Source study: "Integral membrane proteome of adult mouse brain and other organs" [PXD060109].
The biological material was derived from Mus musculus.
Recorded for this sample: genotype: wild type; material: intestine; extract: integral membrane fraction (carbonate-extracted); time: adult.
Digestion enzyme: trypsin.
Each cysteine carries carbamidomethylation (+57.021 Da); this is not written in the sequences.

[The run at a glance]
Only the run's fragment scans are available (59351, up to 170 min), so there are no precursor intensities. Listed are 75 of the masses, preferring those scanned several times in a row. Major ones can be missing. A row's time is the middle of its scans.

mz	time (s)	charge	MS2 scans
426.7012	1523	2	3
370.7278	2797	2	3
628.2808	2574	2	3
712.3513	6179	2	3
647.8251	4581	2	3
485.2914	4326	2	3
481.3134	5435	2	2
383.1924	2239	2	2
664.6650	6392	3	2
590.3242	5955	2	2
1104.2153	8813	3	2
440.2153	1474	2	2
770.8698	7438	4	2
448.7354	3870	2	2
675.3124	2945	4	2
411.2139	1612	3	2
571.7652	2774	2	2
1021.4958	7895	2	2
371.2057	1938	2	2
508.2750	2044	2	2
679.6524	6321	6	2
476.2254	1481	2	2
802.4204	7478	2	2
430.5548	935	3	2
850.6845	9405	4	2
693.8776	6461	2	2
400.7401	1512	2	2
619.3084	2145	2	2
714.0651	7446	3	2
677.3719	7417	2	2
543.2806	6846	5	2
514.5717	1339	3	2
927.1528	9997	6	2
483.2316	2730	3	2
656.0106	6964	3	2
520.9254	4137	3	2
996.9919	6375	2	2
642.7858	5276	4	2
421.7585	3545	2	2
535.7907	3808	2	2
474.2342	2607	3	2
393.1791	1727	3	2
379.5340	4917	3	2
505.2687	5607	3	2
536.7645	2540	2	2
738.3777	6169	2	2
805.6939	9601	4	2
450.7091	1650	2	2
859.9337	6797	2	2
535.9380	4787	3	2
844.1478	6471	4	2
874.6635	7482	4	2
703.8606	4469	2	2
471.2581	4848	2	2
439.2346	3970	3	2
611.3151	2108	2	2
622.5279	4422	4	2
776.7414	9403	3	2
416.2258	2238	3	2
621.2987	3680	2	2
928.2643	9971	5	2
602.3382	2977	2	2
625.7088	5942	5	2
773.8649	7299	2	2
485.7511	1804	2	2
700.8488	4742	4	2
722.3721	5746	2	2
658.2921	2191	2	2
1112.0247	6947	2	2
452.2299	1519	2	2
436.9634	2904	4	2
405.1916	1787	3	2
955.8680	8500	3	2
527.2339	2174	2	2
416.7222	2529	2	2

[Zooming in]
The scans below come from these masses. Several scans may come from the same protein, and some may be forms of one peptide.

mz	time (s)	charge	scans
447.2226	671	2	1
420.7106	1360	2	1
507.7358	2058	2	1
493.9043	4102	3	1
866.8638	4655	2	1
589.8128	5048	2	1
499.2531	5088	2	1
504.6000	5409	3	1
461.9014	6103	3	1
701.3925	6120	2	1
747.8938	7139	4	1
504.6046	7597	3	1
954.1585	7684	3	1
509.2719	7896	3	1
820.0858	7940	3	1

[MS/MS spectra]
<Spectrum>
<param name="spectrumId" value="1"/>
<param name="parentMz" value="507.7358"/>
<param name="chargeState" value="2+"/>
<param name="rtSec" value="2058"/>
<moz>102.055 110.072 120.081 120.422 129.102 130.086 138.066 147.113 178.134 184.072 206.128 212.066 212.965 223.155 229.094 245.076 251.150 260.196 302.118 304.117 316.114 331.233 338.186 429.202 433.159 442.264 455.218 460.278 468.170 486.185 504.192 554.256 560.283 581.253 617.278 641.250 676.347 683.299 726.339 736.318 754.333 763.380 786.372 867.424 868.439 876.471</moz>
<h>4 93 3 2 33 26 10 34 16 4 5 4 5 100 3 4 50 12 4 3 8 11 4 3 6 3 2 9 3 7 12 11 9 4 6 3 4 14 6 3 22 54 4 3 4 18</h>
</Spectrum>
Proposed peptide: no confident match
Some peaks fit a peptide that may have been co-isolated: HISTDEALK (2+), giving 147.11 is y1 | 251.15 is b2 | 260.20 is y2 | 331.23 is y3 | 460.28 is y4 | 554.26 is b5 | 676.35 is y6 | 683.30 is b6 | 754.33 is b7 | 763.38 is y7 | 867.42 is b8 | 876.47 is y8

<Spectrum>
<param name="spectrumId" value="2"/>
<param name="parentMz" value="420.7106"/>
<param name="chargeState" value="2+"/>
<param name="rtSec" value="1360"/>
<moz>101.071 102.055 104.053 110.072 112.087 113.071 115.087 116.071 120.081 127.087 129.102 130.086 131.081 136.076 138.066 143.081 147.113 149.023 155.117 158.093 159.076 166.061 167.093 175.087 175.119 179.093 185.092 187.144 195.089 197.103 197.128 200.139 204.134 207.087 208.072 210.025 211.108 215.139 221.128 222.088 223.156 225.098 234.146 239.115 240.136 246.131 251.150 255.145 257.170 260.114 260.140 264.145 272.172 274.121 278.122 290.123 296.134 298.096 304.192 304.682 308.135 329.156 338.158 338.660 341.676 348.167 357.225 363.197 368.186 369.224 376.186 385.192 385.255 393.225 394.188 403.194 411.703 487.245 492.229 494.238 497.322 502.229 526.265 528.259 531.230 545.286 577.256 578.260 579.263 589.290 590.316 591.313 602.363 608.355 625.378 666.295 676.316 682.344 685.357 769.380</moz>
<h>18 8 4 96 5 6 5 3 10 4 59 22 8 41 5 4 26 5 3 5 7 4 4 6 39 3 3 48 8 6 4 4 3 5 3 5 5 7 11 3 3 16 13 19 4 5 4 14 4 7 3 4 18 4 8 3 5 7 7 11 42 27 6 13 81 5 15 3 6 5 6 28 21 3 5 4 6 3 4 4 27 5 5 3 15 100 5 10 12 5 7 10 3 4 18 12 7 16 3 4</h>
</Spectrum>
Proposed peptide: ASHCLPR
Posterior probability: 0.99
Other candidates: none
Assigned peaks: 175.12 is y1 | 272.17 is y2 | 385.26 is y3 | 545.29 is y4 | 682.34 is y5 | 341.68 is y5^2 | 769.38 is y6 | 385.19 is y6^2 | 159.08 is b2 | 296.13 is b3 | 666.30 is b6 | 158.09 is y1-17 | 255.15 is y2-17 | 528.26 is y4-17 | 376.19 is y6-18^2 | 278.12 is b3-18 | 131.08 is a2 | 411.70 is parent-18^2 | 110.07 is imm. H | 112.09 is imm. R-17

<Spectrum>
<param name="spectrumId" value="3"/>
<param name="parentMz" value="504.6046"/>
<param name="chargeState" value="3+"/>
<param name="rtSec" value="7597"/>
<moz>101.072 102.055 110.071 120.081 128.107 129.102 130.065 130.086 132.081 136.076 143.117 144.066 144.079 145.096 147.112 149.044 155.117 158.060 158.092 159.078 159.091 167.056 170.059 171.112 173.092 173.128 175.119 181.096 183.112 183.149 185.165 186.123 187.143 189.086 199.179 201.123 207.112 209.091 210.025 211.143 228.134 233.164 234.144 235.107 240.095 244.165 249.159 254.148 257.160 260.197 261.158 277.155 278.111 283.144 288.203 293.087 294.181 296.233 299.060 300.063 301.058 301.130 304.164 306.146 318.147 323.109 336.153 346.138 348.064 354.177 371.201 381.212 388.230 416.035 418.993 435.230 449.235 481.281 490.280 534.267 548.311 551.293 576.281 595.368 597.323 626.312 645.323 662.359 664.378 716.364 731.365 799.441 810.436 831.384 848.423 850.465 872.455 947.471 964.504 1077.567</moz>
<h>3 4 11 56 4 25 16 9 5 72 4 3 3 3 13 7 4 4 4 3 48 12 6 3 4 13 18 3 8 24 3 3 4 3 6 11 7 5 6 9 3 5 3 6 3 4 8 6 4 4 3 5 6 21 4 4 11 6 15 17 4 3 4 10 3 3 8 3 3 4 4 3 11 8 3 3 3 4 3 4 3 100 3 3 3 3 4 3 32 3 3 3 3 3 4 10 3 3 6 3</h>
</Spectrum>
Proposed peptide: VTAYLNWIYNVR
Posterior probability: 0.99
Other candidates: none
Assigned peaks: 175.12 is y1 | 388.23 is y3 | 551.29 is y4 | 664.38 is y5 | 850.47 is y6 | 964.50 is y7 | 1077.57 is y8 | 201.12 is b2 | 435.23 is b4 | 548.31 is b5 | 662.36 is b6 | 848.42 is b7 | 158.09 is y1-17 | 257.16 is y2-17 | 371.20 is y3-17 | 534.27 is y4-17 | 947.47 is y7-17 | 183.11 is b2-18 | 254.15 is b3-18 | 645.32 is b6-17 | 173.13 is a2 | 244.17 is a3 | 145.10 is internal TA-28 | 173.09 is internal TA | 207.11 is internal AY-28 | 228.13 is internal LN | 235.11 is internal AY | 249.16 is internal YL-28 | 277.16 is internal YL | 278.11 is internal YN | 301.13 is internal NW | 318.15 is internal TAY-18 | 336.15 is internal TAY | 136.08 is imm. Y | 159.09 is imm. W

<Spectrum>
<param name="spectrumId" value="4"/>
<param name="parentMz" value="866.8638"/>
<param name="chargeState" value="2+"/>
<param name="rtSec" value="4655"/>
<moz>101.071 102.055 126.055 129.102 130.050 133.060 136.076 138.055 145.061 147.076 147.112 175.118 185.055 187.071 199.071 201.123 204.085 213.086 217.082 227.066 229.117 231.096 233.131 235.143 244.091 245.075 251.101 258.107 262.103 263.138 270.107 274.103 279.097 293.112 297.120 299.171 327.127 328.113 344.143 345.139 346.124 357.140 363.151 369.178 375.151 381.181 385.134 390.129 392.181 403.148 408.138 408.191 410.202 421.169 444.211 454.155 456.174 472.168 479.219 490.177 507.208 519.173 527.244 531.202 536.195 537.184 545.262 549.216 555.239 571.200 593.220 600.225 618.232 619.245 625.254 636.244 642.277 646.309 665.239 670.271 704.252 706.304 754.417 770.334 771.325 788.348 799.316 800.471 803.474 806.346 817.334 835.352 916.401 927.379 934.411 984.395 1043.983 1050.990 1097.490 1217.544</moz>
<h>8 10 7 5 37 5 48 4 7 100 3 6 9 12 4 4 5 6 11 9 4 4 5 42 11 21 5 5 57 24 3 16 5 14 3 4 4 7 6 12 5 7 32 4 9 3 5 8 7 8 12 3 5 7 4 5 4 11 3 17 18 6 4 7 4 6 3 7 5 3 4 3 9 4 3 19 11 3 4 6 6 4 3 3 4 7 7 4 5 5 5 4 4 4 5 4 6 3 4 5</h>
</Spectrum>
Proposed peptide: YVEDYEQGLSGETDQ
Posterior probability: 0.99
Other candidates: none
Assigned peaks: 147.08 is y1 | 262.10 is y2 | 363.15 is y3 | 549.22 is y5 | 636.24 is y6 | 806.35 is y8 | 934.41 is y9 | 263.14 is b2 | 392.18 is b3 | 507.21 is b4 | 670.27 is b5 | 799.32 is b6 | 927.38 is b7 | 984.40 is b8 | 1097.49 is b9 | 130.05 is y1-17 | 244.09 is y2-18 | 245.08 is y2-17 | 345.14 is y3-18 | 346.12 is y3-17 | 531.20 is y5-18 | 618.23 is y6-18 | 788.35 is y8-18 | 916.40 is y9-18 | 235.14 is a2 | 642.28 is a5 | 771.33 is a6 | 145.06 is internal SG | 187.07 is internal GE | 199.07 is internal TD-18 | 201.12 is internal LS | 213.09 is internal ET-18 | 217.08 is internal TD | 229.12 is internal VE | 231.10 is internal ET | 251.10 is internal DY-28 | 258.11 is internal EQ | 274.10 is internal SGE | 279.10 is internal DY | 293.11 is internal YE | 299.17 is internal QGL | 344.14 is internal VED | 375.15 is internal SGET | 390.13 is internal EDY-18 | 403.15 is internal GETD | 408.14 is internal EDY | 421.17 is internal YEQ | 536.20 is internal DYEQ | 537.18 is internal EDYE | 101.07 is imm. Q | 102.06 is imm. E | 136.08 is imm. Y

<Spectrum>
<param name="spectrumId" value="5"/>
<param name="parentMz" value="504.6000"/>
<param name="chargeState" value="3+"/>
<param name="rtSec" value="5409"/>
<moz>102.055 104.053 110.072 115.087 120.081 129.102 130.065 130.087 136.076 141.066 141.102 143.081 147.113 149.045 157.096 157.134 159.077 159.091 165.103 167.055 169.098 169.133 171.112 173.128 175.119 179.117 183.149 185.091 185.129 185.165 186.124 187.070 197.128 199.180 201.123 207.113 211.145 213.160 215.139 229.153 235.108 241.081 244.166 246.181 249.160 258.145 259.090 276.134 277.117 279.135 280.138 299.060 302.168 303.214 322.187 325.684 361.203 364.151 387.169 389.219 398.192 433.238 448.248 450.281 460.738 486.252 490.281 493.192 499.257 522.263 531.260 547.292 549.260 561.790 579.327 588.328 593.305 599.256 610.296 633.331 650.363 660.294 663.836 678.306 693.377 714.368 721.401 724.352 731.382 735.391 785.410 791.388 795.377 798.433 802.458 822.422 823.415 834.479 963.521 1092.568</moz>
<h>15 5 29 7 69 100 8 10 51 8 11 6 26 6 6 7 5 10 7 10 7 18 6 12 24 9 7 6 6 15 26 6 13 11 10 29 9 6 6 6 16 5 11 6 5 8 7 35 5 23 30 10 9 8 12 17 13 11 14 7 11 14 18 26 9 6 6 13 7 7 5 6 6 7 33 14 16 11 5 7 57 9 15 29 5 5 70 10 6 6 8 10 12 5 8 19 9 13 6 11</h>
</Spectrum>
Proposed peptide: GKSFEEIAAEFRK
Posterior probability: 0.99
Other candidates: none
Assigned peaks: 147.11 is y1 | 303.21 is y2 | 450.28 is y3 | 579.33 is y4 | 650.36 is y5 | 325.68 is y5^2 | 721.40 is y6 | 361.20 is y6^2 | 834.48 is y7 | 963.52 is y8 | 1092.57 is y9 | 663.84 is y11^2 | 186.12 is b2 | 549.26 is b5 | 678.31 is b6 | 791.39 is b7 | 129.10 is y1-18 | 130.09 is y1-17 | 633.33 is y5-17 | 169.10 is b2-17 | 531.26 is b5-18 | 660.29 is b6-18 | 364.15 is internal SFE | 493.19 is internal SFEE | 102.06 is imm. E | 120.08 is imm. F

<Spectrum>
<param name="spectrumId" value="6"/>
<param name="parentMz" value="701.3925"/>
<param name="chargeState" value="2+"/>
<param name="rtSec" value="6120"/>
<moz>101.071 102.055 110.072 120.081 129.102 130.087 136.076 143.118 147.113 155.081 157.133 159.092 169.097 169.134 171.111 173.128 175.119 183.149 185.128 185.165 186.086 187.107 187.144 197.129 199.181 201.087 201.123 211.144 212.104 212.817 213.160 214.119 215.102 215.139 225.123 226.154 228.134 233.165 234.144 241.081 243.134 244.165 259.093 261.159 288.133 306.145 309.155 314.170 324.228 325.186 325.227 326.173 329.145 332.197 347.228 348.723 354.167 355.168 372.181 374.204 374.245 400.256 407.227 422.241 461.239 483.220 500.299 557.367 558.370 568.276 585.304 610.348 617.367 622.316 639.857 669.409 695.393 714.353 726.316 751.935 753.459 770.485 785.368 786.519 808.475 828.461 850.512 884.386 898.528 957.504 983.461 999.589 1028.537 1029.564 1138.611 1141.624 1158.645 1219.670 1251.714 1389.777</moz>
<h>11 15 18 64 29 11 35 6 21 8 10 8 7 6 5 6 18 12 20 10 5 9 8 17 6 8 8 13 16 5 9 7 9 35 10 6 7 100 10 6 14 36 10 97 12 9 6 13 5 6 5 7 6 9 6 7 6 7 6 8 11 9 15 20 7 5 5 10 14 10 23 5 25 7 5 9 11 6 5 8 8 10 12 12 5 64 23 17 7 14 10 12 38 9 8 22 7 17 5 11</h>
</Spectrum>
Proposed peptide: IFIAEPNPLYPK
Posterior probability: 0.99
Other candidates: none
Assigned peaks: 147.11 is y1 | 244.17 is y2 | 407.23 is y3 | 617.37 is y5 | 828.46 is y7 | 957.50 is y8 | 1028.54 is y9 | 1141.62 is y10 | 261.16 is b2 | 374.25 is b3 | 129.10 is y1-18 | 130.09 is y1-17 | 226.15 is y2-18 | 233.17 is a2 | 309.16 is internal PNP | 314.17 is internal IAE | 325.19 is internal NPL | 332.20 is internal FIA | 374.20 is internal PLY | 422.24 is internal PNPL | 461.24 is internal FIAE | 585.30 is internal PNPLY | 102.06 is imm. E | 120.08 is imm. F | 136.08 is imm. Y

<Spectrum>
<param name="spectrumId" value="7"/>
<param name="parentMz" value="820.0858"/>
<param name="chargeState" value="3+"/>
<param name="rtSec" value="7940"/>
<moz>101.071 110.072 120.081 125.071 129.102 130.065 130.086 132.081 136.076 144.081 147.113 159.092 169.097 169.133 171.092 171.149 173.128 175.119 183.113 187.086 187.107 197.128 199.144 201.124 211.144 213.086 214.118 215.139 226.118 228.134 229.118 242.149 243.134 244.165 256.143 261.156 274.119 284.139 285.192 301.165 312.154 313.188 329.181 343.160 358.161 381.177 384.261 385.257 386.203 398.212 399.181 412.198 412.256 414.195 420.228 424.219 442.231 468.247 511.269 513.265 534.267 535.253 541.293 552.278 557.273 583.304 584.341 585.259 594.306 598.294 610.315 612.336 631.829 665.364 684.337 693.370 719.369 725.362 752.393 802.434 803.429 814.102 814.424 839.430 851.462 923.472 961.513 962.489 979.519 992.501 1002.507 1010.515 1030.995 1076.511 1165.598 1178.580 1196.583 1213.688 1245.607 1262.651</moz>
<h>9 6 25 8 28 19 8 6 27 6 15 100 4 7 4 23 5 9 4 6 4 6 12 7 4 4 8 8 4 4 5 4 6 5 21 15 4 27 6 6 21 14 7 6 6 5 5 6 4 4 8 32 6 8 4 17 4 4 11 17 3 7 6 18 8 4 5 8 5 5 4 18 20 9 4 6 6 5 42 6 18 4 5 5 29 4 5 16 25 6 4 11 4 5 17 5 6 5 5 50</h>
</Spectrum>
Proposed peptide: VVGGVEAPVDSWPWQVSIQYNK
Posterior probability: 0.99
Other candidates: none
Assigned peaks: 147.11 is y1 | 261.16 is y2 | 424.22 is y3 | 552.28 is y4 | 665.36 is y5 | 752.39 is y6 | 851.46 is y7 | 979.52 is y8 | 1165.60 is y9 | 583.30 is y9^2 | 1262.65 is y10 | 631.83 is y10^2 | 199.14 is b2 | 313.19 is b4 | 412.26 is b5 | 541.29 is b6 | 612.34 is b7 | 1010.52 is b11 | 129.10 is y1-18 | 130.09 is y1-17 | 534.27 is y4-18 | 535.25 is y4-17 | 961.51 is y8-18 | 962.49 is y8-17 | 992.50 is b11-18 | 1178.58 is b12-18 | 171.15 is a2 | 285.19 is a4 | 384.26 is a5 | 584.34 is a7 | 169.10 is internal AP | 169.13 is internal PV-28 | 173.13 is internal SI-28 | 183.11 is internal SI-18 | 187.11 is internal VS | 197.13 is internal PV | 201.12 is internal SI | 214.12 is internal VGG | 228.13 is internal QV | 229.12 is internal VE | 242.15 is internal IQ | 256.14 is internal WP-28 | 274.12 is internal SW | 284.14 is internal WP | 312.15 is internal PVD | 329.18 is internal SIQ | 343.16 is internal GGVE | 412.20 is internal PWQ | 511.27 is internal PWQV | 598.29 is internal PWQVS | 101.07 is imm. Q | 136.08 is imm. Y | 159.09 is imm. W

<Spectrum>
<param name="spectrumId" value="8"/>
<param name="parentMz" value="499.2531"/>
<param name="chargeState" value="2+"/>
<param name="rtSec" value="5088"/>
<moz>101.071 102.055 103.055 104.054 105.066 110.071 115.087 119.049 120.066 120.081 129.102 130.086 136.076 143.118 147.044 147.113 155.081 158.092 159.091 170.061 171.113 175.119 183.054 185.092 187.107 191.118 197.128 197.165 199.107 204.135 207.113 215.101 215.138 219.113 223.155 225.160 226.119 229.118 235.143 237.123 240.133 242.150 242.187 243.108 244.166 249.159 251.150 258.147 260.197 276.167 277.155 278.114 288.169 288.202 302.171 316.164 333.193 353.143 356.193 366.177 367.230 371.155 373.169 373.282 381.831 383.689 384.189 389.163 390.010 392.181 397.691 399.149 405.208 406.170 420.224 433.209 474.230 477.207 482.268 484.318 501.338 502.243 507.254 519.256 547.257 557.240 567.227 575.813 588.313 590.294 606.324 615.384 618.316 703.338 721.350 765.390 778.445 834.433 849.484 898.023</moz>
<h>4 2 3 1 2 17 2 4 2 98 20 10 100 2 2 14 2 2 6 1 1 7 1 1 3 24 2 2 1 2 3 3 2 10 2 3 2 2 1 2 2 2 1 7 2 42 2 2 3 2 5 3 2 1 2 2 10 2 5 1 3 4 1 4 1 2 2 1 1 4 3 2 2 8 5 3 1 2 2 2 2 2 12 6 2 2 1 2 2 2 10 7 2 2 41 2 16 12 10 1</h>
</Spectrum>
Proposed peptide: YLDVSSWK
Posterior probability: 0.99
Other candidates: none
Assigned peaks: 147.11 is y1 | 333.19 is y2 | 420.22 is y3 | 507.25 is y4 | 606.32 is y5 | 721.35 is y6 | 834.43 is y7 | 277.16 is b2 | 392.18 is b3 | 129.10 is y1-18 | 130.09 is y1-17 | 316.16 is y2-17 | 588.31 is y5-18 | 703.34 is y6-18 | 249.16 is a2 | 187.11 is internal VS | 215.10 is internal DV | 229.12 is internal LD | 136.08 is imm. Y | 159.09 is imm. W
Probably co-isolated: FAYNQLIK (2+), giving 219.11 is b2 | 260.20 is y2 | 373.28 is y3 | 501.34 is y4 | 615.38 is y5 | 778.45 is y6 | 849.48 is y7

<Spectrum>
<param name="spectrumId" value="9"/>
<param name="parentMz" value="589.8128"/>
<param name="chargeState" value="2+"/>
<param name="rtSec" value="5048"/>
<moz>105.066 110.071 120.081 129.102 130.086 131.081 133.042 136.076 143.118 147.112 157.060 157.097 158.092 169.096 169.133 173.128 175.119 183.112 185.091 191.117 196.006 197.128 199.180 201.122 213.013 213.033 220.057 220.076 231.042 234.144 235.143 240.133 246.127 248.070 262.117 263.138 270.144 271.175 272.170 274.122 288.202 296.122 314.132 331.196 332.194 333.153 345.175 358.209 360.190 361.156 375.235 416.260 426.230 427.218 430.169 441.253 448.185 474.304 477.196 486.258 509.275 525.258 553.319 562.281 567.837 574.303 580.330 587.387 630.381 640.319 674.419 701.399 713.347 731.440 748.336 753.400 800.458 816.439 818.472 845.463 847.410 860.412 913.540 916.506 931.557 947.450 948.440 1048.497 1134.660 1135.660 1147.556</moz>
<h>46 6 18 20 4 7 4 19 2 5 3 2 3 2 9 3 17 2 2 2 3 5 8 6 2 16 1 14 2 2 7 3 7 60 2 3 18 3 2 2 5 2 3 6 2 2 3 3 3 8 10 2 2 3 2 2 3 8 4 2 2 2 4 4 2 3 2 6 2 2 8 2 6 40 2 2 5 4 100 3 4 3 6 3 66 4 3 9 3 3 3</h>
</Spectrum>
Proposed peptide: SCLSGSLVSLR
Posterior probability: 0.99
Other candidates: none
Assigned peaks: 175.12 is y1 | 288.20 is y2 | 375.24 is y3 | 474.30 is y4 | 587.39 is y5 | 674.42 is y6 | 731.44 is y7 | 818.47 is y8 | 931.56 is y9 | 248.07 is b2 | 361.16 is b3 | 448.19 is b4 | 158.09 is y1-17 | 271.18 is y2-17 | 358.21 is y3-17 | 800.46 is y8-18 | 913.54 is y9-18 | 220.08 is a2 | 173.13 is internal LS-28 | 183.11 is internal LS-18 | 201.12 is internal LS | 246.13 is internal CL-28 | 274.12 is internal CL | 345.18 is internal LSGS | 133.04 is imm. C(cam)

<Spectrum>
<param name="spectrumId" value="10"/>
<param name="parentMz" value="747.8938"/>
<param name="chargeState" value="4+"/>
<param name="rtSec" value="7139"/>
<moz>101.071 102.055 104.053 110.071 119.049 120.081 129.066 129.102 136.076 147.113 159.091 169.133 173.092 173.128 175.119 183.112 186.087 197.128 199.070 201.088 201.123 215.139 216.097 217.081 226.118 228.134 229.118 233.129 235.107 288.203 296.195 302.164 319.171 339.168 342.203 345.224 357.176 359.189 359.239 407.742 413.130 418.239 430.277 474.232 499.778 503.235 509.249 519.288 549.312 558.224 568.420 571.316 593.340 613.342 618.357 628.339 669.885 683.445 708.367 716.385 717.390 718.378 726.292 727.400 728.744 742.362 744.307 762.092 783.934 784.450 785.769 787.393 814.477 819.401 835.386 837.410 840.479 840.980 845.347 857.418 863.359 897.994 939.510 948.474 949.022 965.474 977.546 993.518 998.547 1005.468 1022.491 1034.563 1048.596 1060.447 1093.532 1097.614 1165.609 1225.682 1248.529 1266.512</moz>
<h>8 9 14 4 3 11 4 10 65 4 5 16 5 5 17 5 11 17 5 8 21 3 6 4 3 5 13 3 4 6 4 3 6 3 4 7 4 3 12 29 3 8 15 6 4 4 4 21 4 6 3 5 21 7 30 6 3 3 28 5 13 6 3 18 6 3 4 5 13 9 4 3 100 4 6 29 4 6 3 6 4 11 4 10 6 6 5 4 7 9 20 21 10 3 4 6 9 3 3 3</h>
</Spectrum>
Proposed peptide: KKVVLDGEEVQIDILDTAGQEDYAAIR
Posterior probability: 0.99
Other candidates: none
Assigned peaks: 175.12 is y1 | 288.20 is y2 | 359.24 is y3 | 430.28 is y4 | 593.34 is y5 | 708.37 is y6 | 837.41 is y7 | 965.47 is y8 | 1022.49 is y9 | 1093.53 is y10 | 129.10 is b2^2 | 568.42 is b5 | 683.45 is b6 | 998.55 is b9 | 499.78 is b9^2 | 1097.61 is b10 | 549.31 is b10^2 | 1225.68 is b11 | 613.34 is b11^2 | 669.89 is b12^2 | 727.40 is b13^2 | 783.93 is b14^2 | 840.48 is b15^2 | 897.99 is b16^2 | 819.40 is y7-18 | 474.23 is y8-18^2 | 1005.47 is y9-17 | 503.24 is y9-17^2 | 939.51 is b17-18^2 | 339.17 is internal EVQ-18 | 342.20 is internal IDI | 357.18 is internal EVQ | 101.07 is imm. Q | 102.06 is imm. E | 136.08 is imm. Y | 840.98 is b15^2 iso1
Probably co-isolated: EVMDTWTSQMGYPVVTVSGR (3+), giving 229.12 is b2 | 319.17 is y3 | 418.24 is y4 | 519.29 is y5 | 618.36 is y6 | 814.48 is y8 | 863.36 is b7 | 977.55 is y9 | 1034.56 is y10 | 1165.61 is y11 | 1266.51 is b11

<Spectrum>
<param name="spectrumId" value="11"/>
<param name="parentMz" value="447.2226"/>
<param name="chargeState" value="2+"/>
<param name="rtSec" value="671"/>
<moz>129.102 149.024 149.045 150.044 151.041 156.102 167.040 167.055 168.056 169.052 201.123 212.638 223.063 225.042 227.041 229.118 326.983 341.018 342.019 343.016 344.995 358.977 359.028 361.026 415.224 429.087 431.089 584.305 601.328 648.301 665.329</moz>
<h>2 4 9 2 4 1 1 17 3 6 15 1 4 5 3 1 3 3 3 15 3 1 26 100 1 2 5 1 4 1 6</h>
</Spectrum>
Proposed peptide: DINEM[Oxidation]KK
Posterior probability: 0.60
Other candidates: none
Assigned peaks: 665.33 is y5 | 229.12 is b2 | 129.10 is y1-18 | 601.33 is y5-64 | 648.30 is y5-17 | 201.12 is a2 | 415.22 is parent-64^2

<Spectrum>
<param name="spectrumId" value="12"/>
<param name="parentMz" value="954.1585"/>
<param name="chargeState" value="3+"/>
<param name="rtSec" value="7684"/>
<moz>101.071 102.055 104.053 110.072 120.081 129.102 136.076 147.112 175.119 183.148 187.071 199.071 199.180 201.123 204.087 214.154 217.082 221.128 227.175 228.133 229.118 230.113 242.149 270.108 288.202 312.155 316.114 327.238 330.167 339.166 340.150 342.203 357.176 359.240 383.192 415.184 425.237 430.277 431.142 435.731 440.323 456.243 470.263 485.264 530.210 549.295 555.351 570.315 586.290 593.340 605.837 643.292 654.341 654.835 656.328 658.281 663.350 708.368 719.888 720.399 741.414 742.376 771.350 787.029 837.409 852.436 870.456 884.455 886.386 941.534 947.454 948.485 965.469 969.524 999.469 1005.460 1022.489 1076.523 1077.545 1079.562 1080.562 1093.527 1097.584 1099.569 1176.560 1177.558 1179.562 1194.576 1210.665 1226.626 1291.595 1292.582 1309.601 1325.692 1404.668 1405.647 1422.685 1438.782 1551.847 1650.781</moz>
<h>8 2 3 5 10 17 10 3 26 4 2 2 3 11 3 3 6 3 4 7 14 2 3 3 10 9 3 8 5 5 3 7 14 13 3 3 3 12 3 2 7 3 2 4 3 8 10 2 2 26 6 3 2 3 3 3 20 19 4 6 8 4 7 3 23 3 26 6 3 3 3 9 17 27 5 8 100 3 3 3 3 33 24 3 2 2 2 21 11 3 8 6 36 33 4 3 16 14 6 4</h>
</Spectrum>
Against scan 10, this peptide measures about 128.09 Da lighter. Shared peaks include that scan's y3, y4, y5, y6, y7, y8, y9 and y10. Moved by the same mass, divided by the ion's charge: scan 10's b5 to 440.32 (b4 here), b6 to 555.35 (b5 here), b9 to 870.46 (b8 here), b9^2 to 435.73 (b8^2 here), b10 to 969.52 (b9 here).
Proposed peptide: KVVLDGEEVQIDILDTAGQEDYAAIR
Posterior probability: 0.99
Other candidates: none
Assigned peaks: 175.12 is y1 | 288.20 is y2 | 359.24 is y3 | 430.28 is y4 | 593.34 is y5 | 708.37 is y6 | 837.41 is y7 | 965.47 is y8 | 1022.49 is y9 | 1093.53 is y10 | 1194.58 is y11 | 1309.60 is y12 | 1422.69 is y13 | 1650.78 is y15 | 327.24 is b3 | 440.32 is b4 | 555.35 is b5 | 741.41 is b7 | 870.46 is b8 | 435.73 is b8^2 | 969.52 is b9 | 485.26 is b9^2 | 1097.58 is b10 | 549.30 is b10^2 | 1210.67 is b11 | 605.84 is b11^2 | 1325.69 is b12 | 663.35 is b12^2 | 1438.78 is b13 | 719.89 is b13^2 | 947.45 is y8-18 | 1005.46 is y9-17 | 1176.56 is y11-18 | 1291.60 is y12-18 | 1292.58 is y12-17 | 1404.67 is y13-18 | 1405.65 is y13-17 | 1080.56 is b10-17 | 654.34 is b12-18^2 | 654.84 is b12-17^2 | 941.53 is a9 | 187.07 is internal GE | 199.07 is internal DT-18 | 199.18 is internal IL-28 | 201.12 is internal LD-28 | 214.15 is internal QI-28 | 217.08 is internal DT | 227.18 is internal IL | 228.13 is internal VQ | 229.12 is internal LD | 230.11 is internal TAG | 242.15 is internal QI | 312.16 is internal LDT-18 | 316.11 is internal GEE | 330.17 is internal LDT | 339.17 is internal EVQ-18 | 342.20 is internal IDI | 357.18 is internal EVQ | 415.18 is internal LDGE | 431.14 is internal DGEE | 456.24 is internal VQID | 470.26 is internal EVQI | 101.07 is imm. Q | 102.06 is imm. E | 136.08 is imm. Y | 1177.56 is y11-18 iso1

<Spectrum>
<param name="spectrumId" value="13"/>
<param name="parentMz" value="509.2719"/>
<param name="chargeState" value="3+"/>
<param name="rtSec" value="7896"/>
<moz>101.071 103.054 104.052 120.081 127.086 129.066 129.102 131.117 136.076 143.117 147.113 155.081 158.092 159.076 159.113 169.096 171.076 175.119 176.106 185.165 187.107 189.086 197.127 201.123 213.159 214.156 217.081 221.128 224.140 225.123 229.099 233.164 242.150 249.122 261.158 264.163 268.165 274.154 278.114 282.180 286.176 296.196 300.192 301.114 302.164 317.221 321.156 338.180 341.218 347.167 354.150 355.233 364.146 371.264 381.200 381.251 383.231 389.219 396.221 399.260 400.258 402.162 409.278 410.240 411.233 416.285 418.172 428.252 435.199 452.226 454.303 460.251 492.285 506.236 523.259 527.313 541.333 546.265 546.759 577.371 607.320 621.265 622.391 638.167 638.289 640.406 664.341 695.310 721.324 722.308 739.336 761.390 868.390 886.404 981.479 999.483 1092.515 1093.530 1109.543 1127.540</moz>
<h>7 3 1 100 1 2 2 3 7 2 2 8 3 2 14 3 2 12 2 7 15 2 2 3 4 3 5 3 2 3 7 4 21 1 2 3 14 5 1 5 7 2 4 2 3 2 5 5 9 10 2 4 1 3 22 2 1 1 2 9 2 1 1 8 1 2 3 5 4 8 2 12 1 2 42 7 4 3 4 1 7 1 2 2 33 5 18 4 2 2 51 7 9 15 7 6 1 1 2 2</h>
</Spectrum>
Proposed peptide: VSVIQLFTDANYR
Posterior probability: 0.99
Other candidates: none
Assigned peaks: 175.12 is y1 | 338.18 is y2 | 452.23 is y3 | 523.26 is y4 | 638.29 is y5 | 739.34 is y6 | 886.40 is y7 | 999.48 is y8 | 1127.54 is y9 | 187.11 is b2 | 286.18 is b3 | 399.26 is b4 | 527.31 is b5 | 640.41 is b6 | 158.09 is y1-17 | 321.16 is y2-17 | 435.20 is y3-17 | 506.24 is y4-17 | 621.27 is y5-17 | 721.32 is y6-18 | 722.31 is y6-17 | 868.39 is y7-18 | 981.48 is y8-18 | 1109.54 is y9-18 | 169.10 is b2-18 | 268.17 is b3-18 | 381.25 is b4-18 | 622.39 is b6-18 | 159.11 is a2 | 371.26 is a4 | 185.17 is internal VI-28 | 189.09 is internal TD-28 | 213.16 is internal VI | 214.16 is internal IQ-28 | 217.08 is internal TD | 221.13 is internal FT-28 | 233.16 is internal LF-28 | 242.15 is internal IQ | 249.12 is internal FT | 261.16 is internal LF | 278.11 is internal NY | 282.18 is internal SVI-18 | 300.19 is internal SVI | 301.11 is internal DAN | 341.22 is internal VIQ | 355.23 is internal IQL | 389.22 is internal QLF | 402.16 is internal TDAN | 428.25 is internal SVIQ | 454.30 is internal VIQL | 101.07 is imm. Q | 120.08 is imm. F | 136.08 is imm. Y

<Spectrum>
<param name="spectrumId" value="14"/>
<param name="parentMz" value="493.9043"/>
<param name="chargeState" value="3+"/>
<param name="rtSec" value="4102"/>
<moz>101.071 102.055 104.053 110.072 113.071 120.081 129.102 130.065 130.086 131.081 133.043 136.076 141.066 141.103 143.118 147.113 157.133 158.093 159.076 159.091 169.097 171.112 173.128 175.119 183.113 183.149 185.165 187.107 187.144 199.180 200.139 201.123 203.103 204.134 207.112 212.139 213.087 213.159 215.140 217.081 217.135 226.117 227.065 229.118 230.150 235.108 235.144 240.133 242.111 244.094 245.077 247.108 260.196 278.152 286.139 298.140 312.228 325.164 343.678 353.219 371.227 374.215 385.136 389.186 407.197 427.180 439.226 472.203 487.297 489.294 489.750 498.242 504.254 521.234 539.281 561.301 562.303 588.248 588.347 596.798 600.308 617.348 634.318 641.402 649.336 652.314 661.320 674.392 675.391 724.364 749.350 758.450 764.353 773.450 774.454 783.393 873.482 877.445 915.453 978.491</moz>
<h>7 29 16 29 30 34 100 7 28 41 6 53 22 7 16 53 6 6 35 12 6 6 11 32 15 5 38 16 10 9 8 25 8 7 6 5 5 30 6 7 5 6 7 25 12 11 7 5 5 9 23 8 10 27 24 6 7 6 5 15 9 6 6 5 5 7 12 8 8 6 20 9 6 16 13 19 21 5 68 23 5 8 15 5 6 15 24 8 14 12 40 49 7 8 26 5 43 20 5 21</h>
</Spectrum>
Proposed peptide: GTEDVTKDINEMK
Posterior probability: 0.99
Other candidates: none
Assigned peaks: 147.11 is y1 | 278.15 is y2 | 407.20 is y3 | 521.23 is y4 | 634.32 is y5 | 749.35 is y6 | 877.45 is y7 | 439.23 is y7^2 | 978.49 is y8 | 489.75 is y8^2 | 539.28 is y9^2 | 596.80 is y10^2 | 661.32 is y11^2 | 159.08 is b2 | 129.10 is y1-18 | 130.09 is y1-17 | 389.19 is y3-18 | 652.31 is y11-18^2 | 141.07 is b2-18 | 385.14 is b4-18 | 131.08 is a2 | 472.20 is internal DINE | 102.06 is imm. E | 104.05 is imm. M

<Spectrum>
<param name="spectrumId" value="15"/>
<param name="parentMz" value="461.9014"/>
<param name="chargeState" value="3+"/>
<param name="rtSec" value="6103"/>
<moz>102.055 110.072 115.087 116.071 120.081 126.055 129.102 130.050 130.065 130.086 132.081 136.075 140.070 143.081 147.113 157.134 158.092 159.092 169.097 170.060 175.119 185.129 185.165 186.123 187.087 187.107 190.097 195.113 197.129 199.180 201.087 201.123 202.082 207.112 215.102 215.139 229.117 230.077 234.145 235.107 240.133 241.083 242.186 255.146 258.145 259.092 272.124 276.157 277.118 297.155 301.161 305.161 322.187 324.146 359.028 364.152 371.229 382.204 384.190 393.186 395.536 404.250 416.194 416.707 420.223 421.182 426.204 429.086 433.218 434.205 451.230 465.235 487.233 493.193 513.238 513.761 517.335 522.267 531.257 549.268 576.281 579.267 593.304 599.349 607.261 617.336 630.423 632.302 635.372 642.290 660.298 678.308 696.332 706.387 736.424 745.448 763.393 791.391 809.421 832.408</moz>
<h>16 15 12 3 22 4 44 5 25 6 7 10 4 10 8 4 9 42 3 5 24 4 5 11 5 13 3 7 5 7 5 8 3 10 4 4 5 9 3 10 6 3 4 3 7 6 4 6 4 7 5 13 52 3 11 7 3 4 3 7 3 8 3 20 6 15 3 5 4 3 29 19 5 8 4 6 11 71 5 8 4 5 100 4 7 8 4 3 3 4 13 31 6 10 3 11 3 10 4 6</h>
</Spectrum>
Compared with scan 5, the neutral mass is about 128.10 Da lighter. Shared peaks include scan 5's b2, b5, b6 and b7. Shifted by that mass: that scan's y2 to 175.12 (y1 here), y3 to 322.19 (y2 here), y4 to 451.23 (y3 here), y5 to 522.27 (y4 here), y6 to 593.30 (y5 here).
Proposed peptide: GKSFEEIAAEFR
Posterior probability: 0.99
Other candidates: none
Assigned peaks: 175.12 is y1 | 322.19 is y2 | 451.23 is y3 | 522.27 is y4 | 593.30 is y5 | 297.16 is y5^2 | 706.39 is y6 | 186.12 is b2 | 420.22 is b4 | 549.27 is b5 | 678.31 is b6 | 791.39 is b7 | 158.09 is y1-17 | 305.16 is y2-17 | 433.22 is y3-18 | 434.21 is y3-17 | 576.28 is y5-17 | 169.10 is b2-17 | 255.15 is b3-18 | 531.26 is b5-18 | 660.30 is b6-18 | 763.39 is a7 | 115.09 is internal AA-28 | 143.08 is internal AA | 157.13 is internal IA-28 | 185.13 is internal IA | 201.09 is internal AE | 207.11 is internal SF-28 | 235.11 is internal SF | 241.08 is internal EE-18 | 259.09 is internal EE | 272.12 is internal AAE | 277.12 is internal FE | 364.15 is internal SFE | 493.19 is internal SFEE | 102.06 is imm. E | 120.08 is imm. F

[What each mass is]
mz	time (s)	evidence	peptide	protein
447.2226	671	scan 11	DINEM[Oxidation]KK (uncertain)	Slc2a2, if the peptide is right
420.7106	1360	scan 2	ASHCLPR	P2rx4
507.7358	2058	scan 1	unlabelled	-
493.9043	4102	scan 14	GTEDVTKDINEMK	Slc2a2
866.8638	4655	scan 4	YVEDYEQGLSGETDQ	P2rx4
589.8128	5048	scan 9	SCLSGSLVSLR	Tmprss4
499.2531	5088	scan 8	YLDVSSWK	Tmprss4
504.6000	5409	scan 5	GKSFEEIAAEFRK	Slc2a2
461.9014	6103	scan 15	GKSFEEIAAEFR	Slc2a2
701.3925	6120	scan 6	IFIAEPNPLYPK	Tmprss4
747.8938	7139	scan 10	KKVVLDGEEVQIDILDTAGQEDYAAIR	Rala (or a close relative)
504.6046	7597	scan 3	VTAYLNWIYNVR	Tmprss4
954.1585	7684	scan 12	KVVLDGEEVQIDILDTAGQEDYAAIR	Rala (or a close relative)
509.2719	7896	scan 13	VSVIQLFTDANYR	Slc2a2
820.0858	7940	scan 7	VVGGVEAPVDSWPWQVSIQYNK	Tmprss4

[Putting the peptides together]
- Scans 2 and 4: 2 peptides of P2X purinoceptor (P2rx4, Q9Z257). These scans cover residues 267-273 and 374-388 of its 388 residues.
- Scans 3, 6, 7, 8 and 9: 5 peptides of Transmembrane protease serine 4 (Tmprss4, Q8VCA5). These scans cover residues 180-190, 203-224, 248-255, 274-285 and 420-431 of its 435 residues.
- Scans 5, 13, 14 and 15: 4 peptides of Solute carrier family 2, facilitated glucose transporter member 2 (Slc2a2, P14246). These scans cover residues 264-276, 288-300 and 488-500 of its 523 residues. Scan 11 may belong here too.
- Scans 10 and 12: 2 peptides of Ras-related protein Ral-A (Rala, P63321). These scans cover residues 53-79 of its 206 residues. Each could also come from a close relative.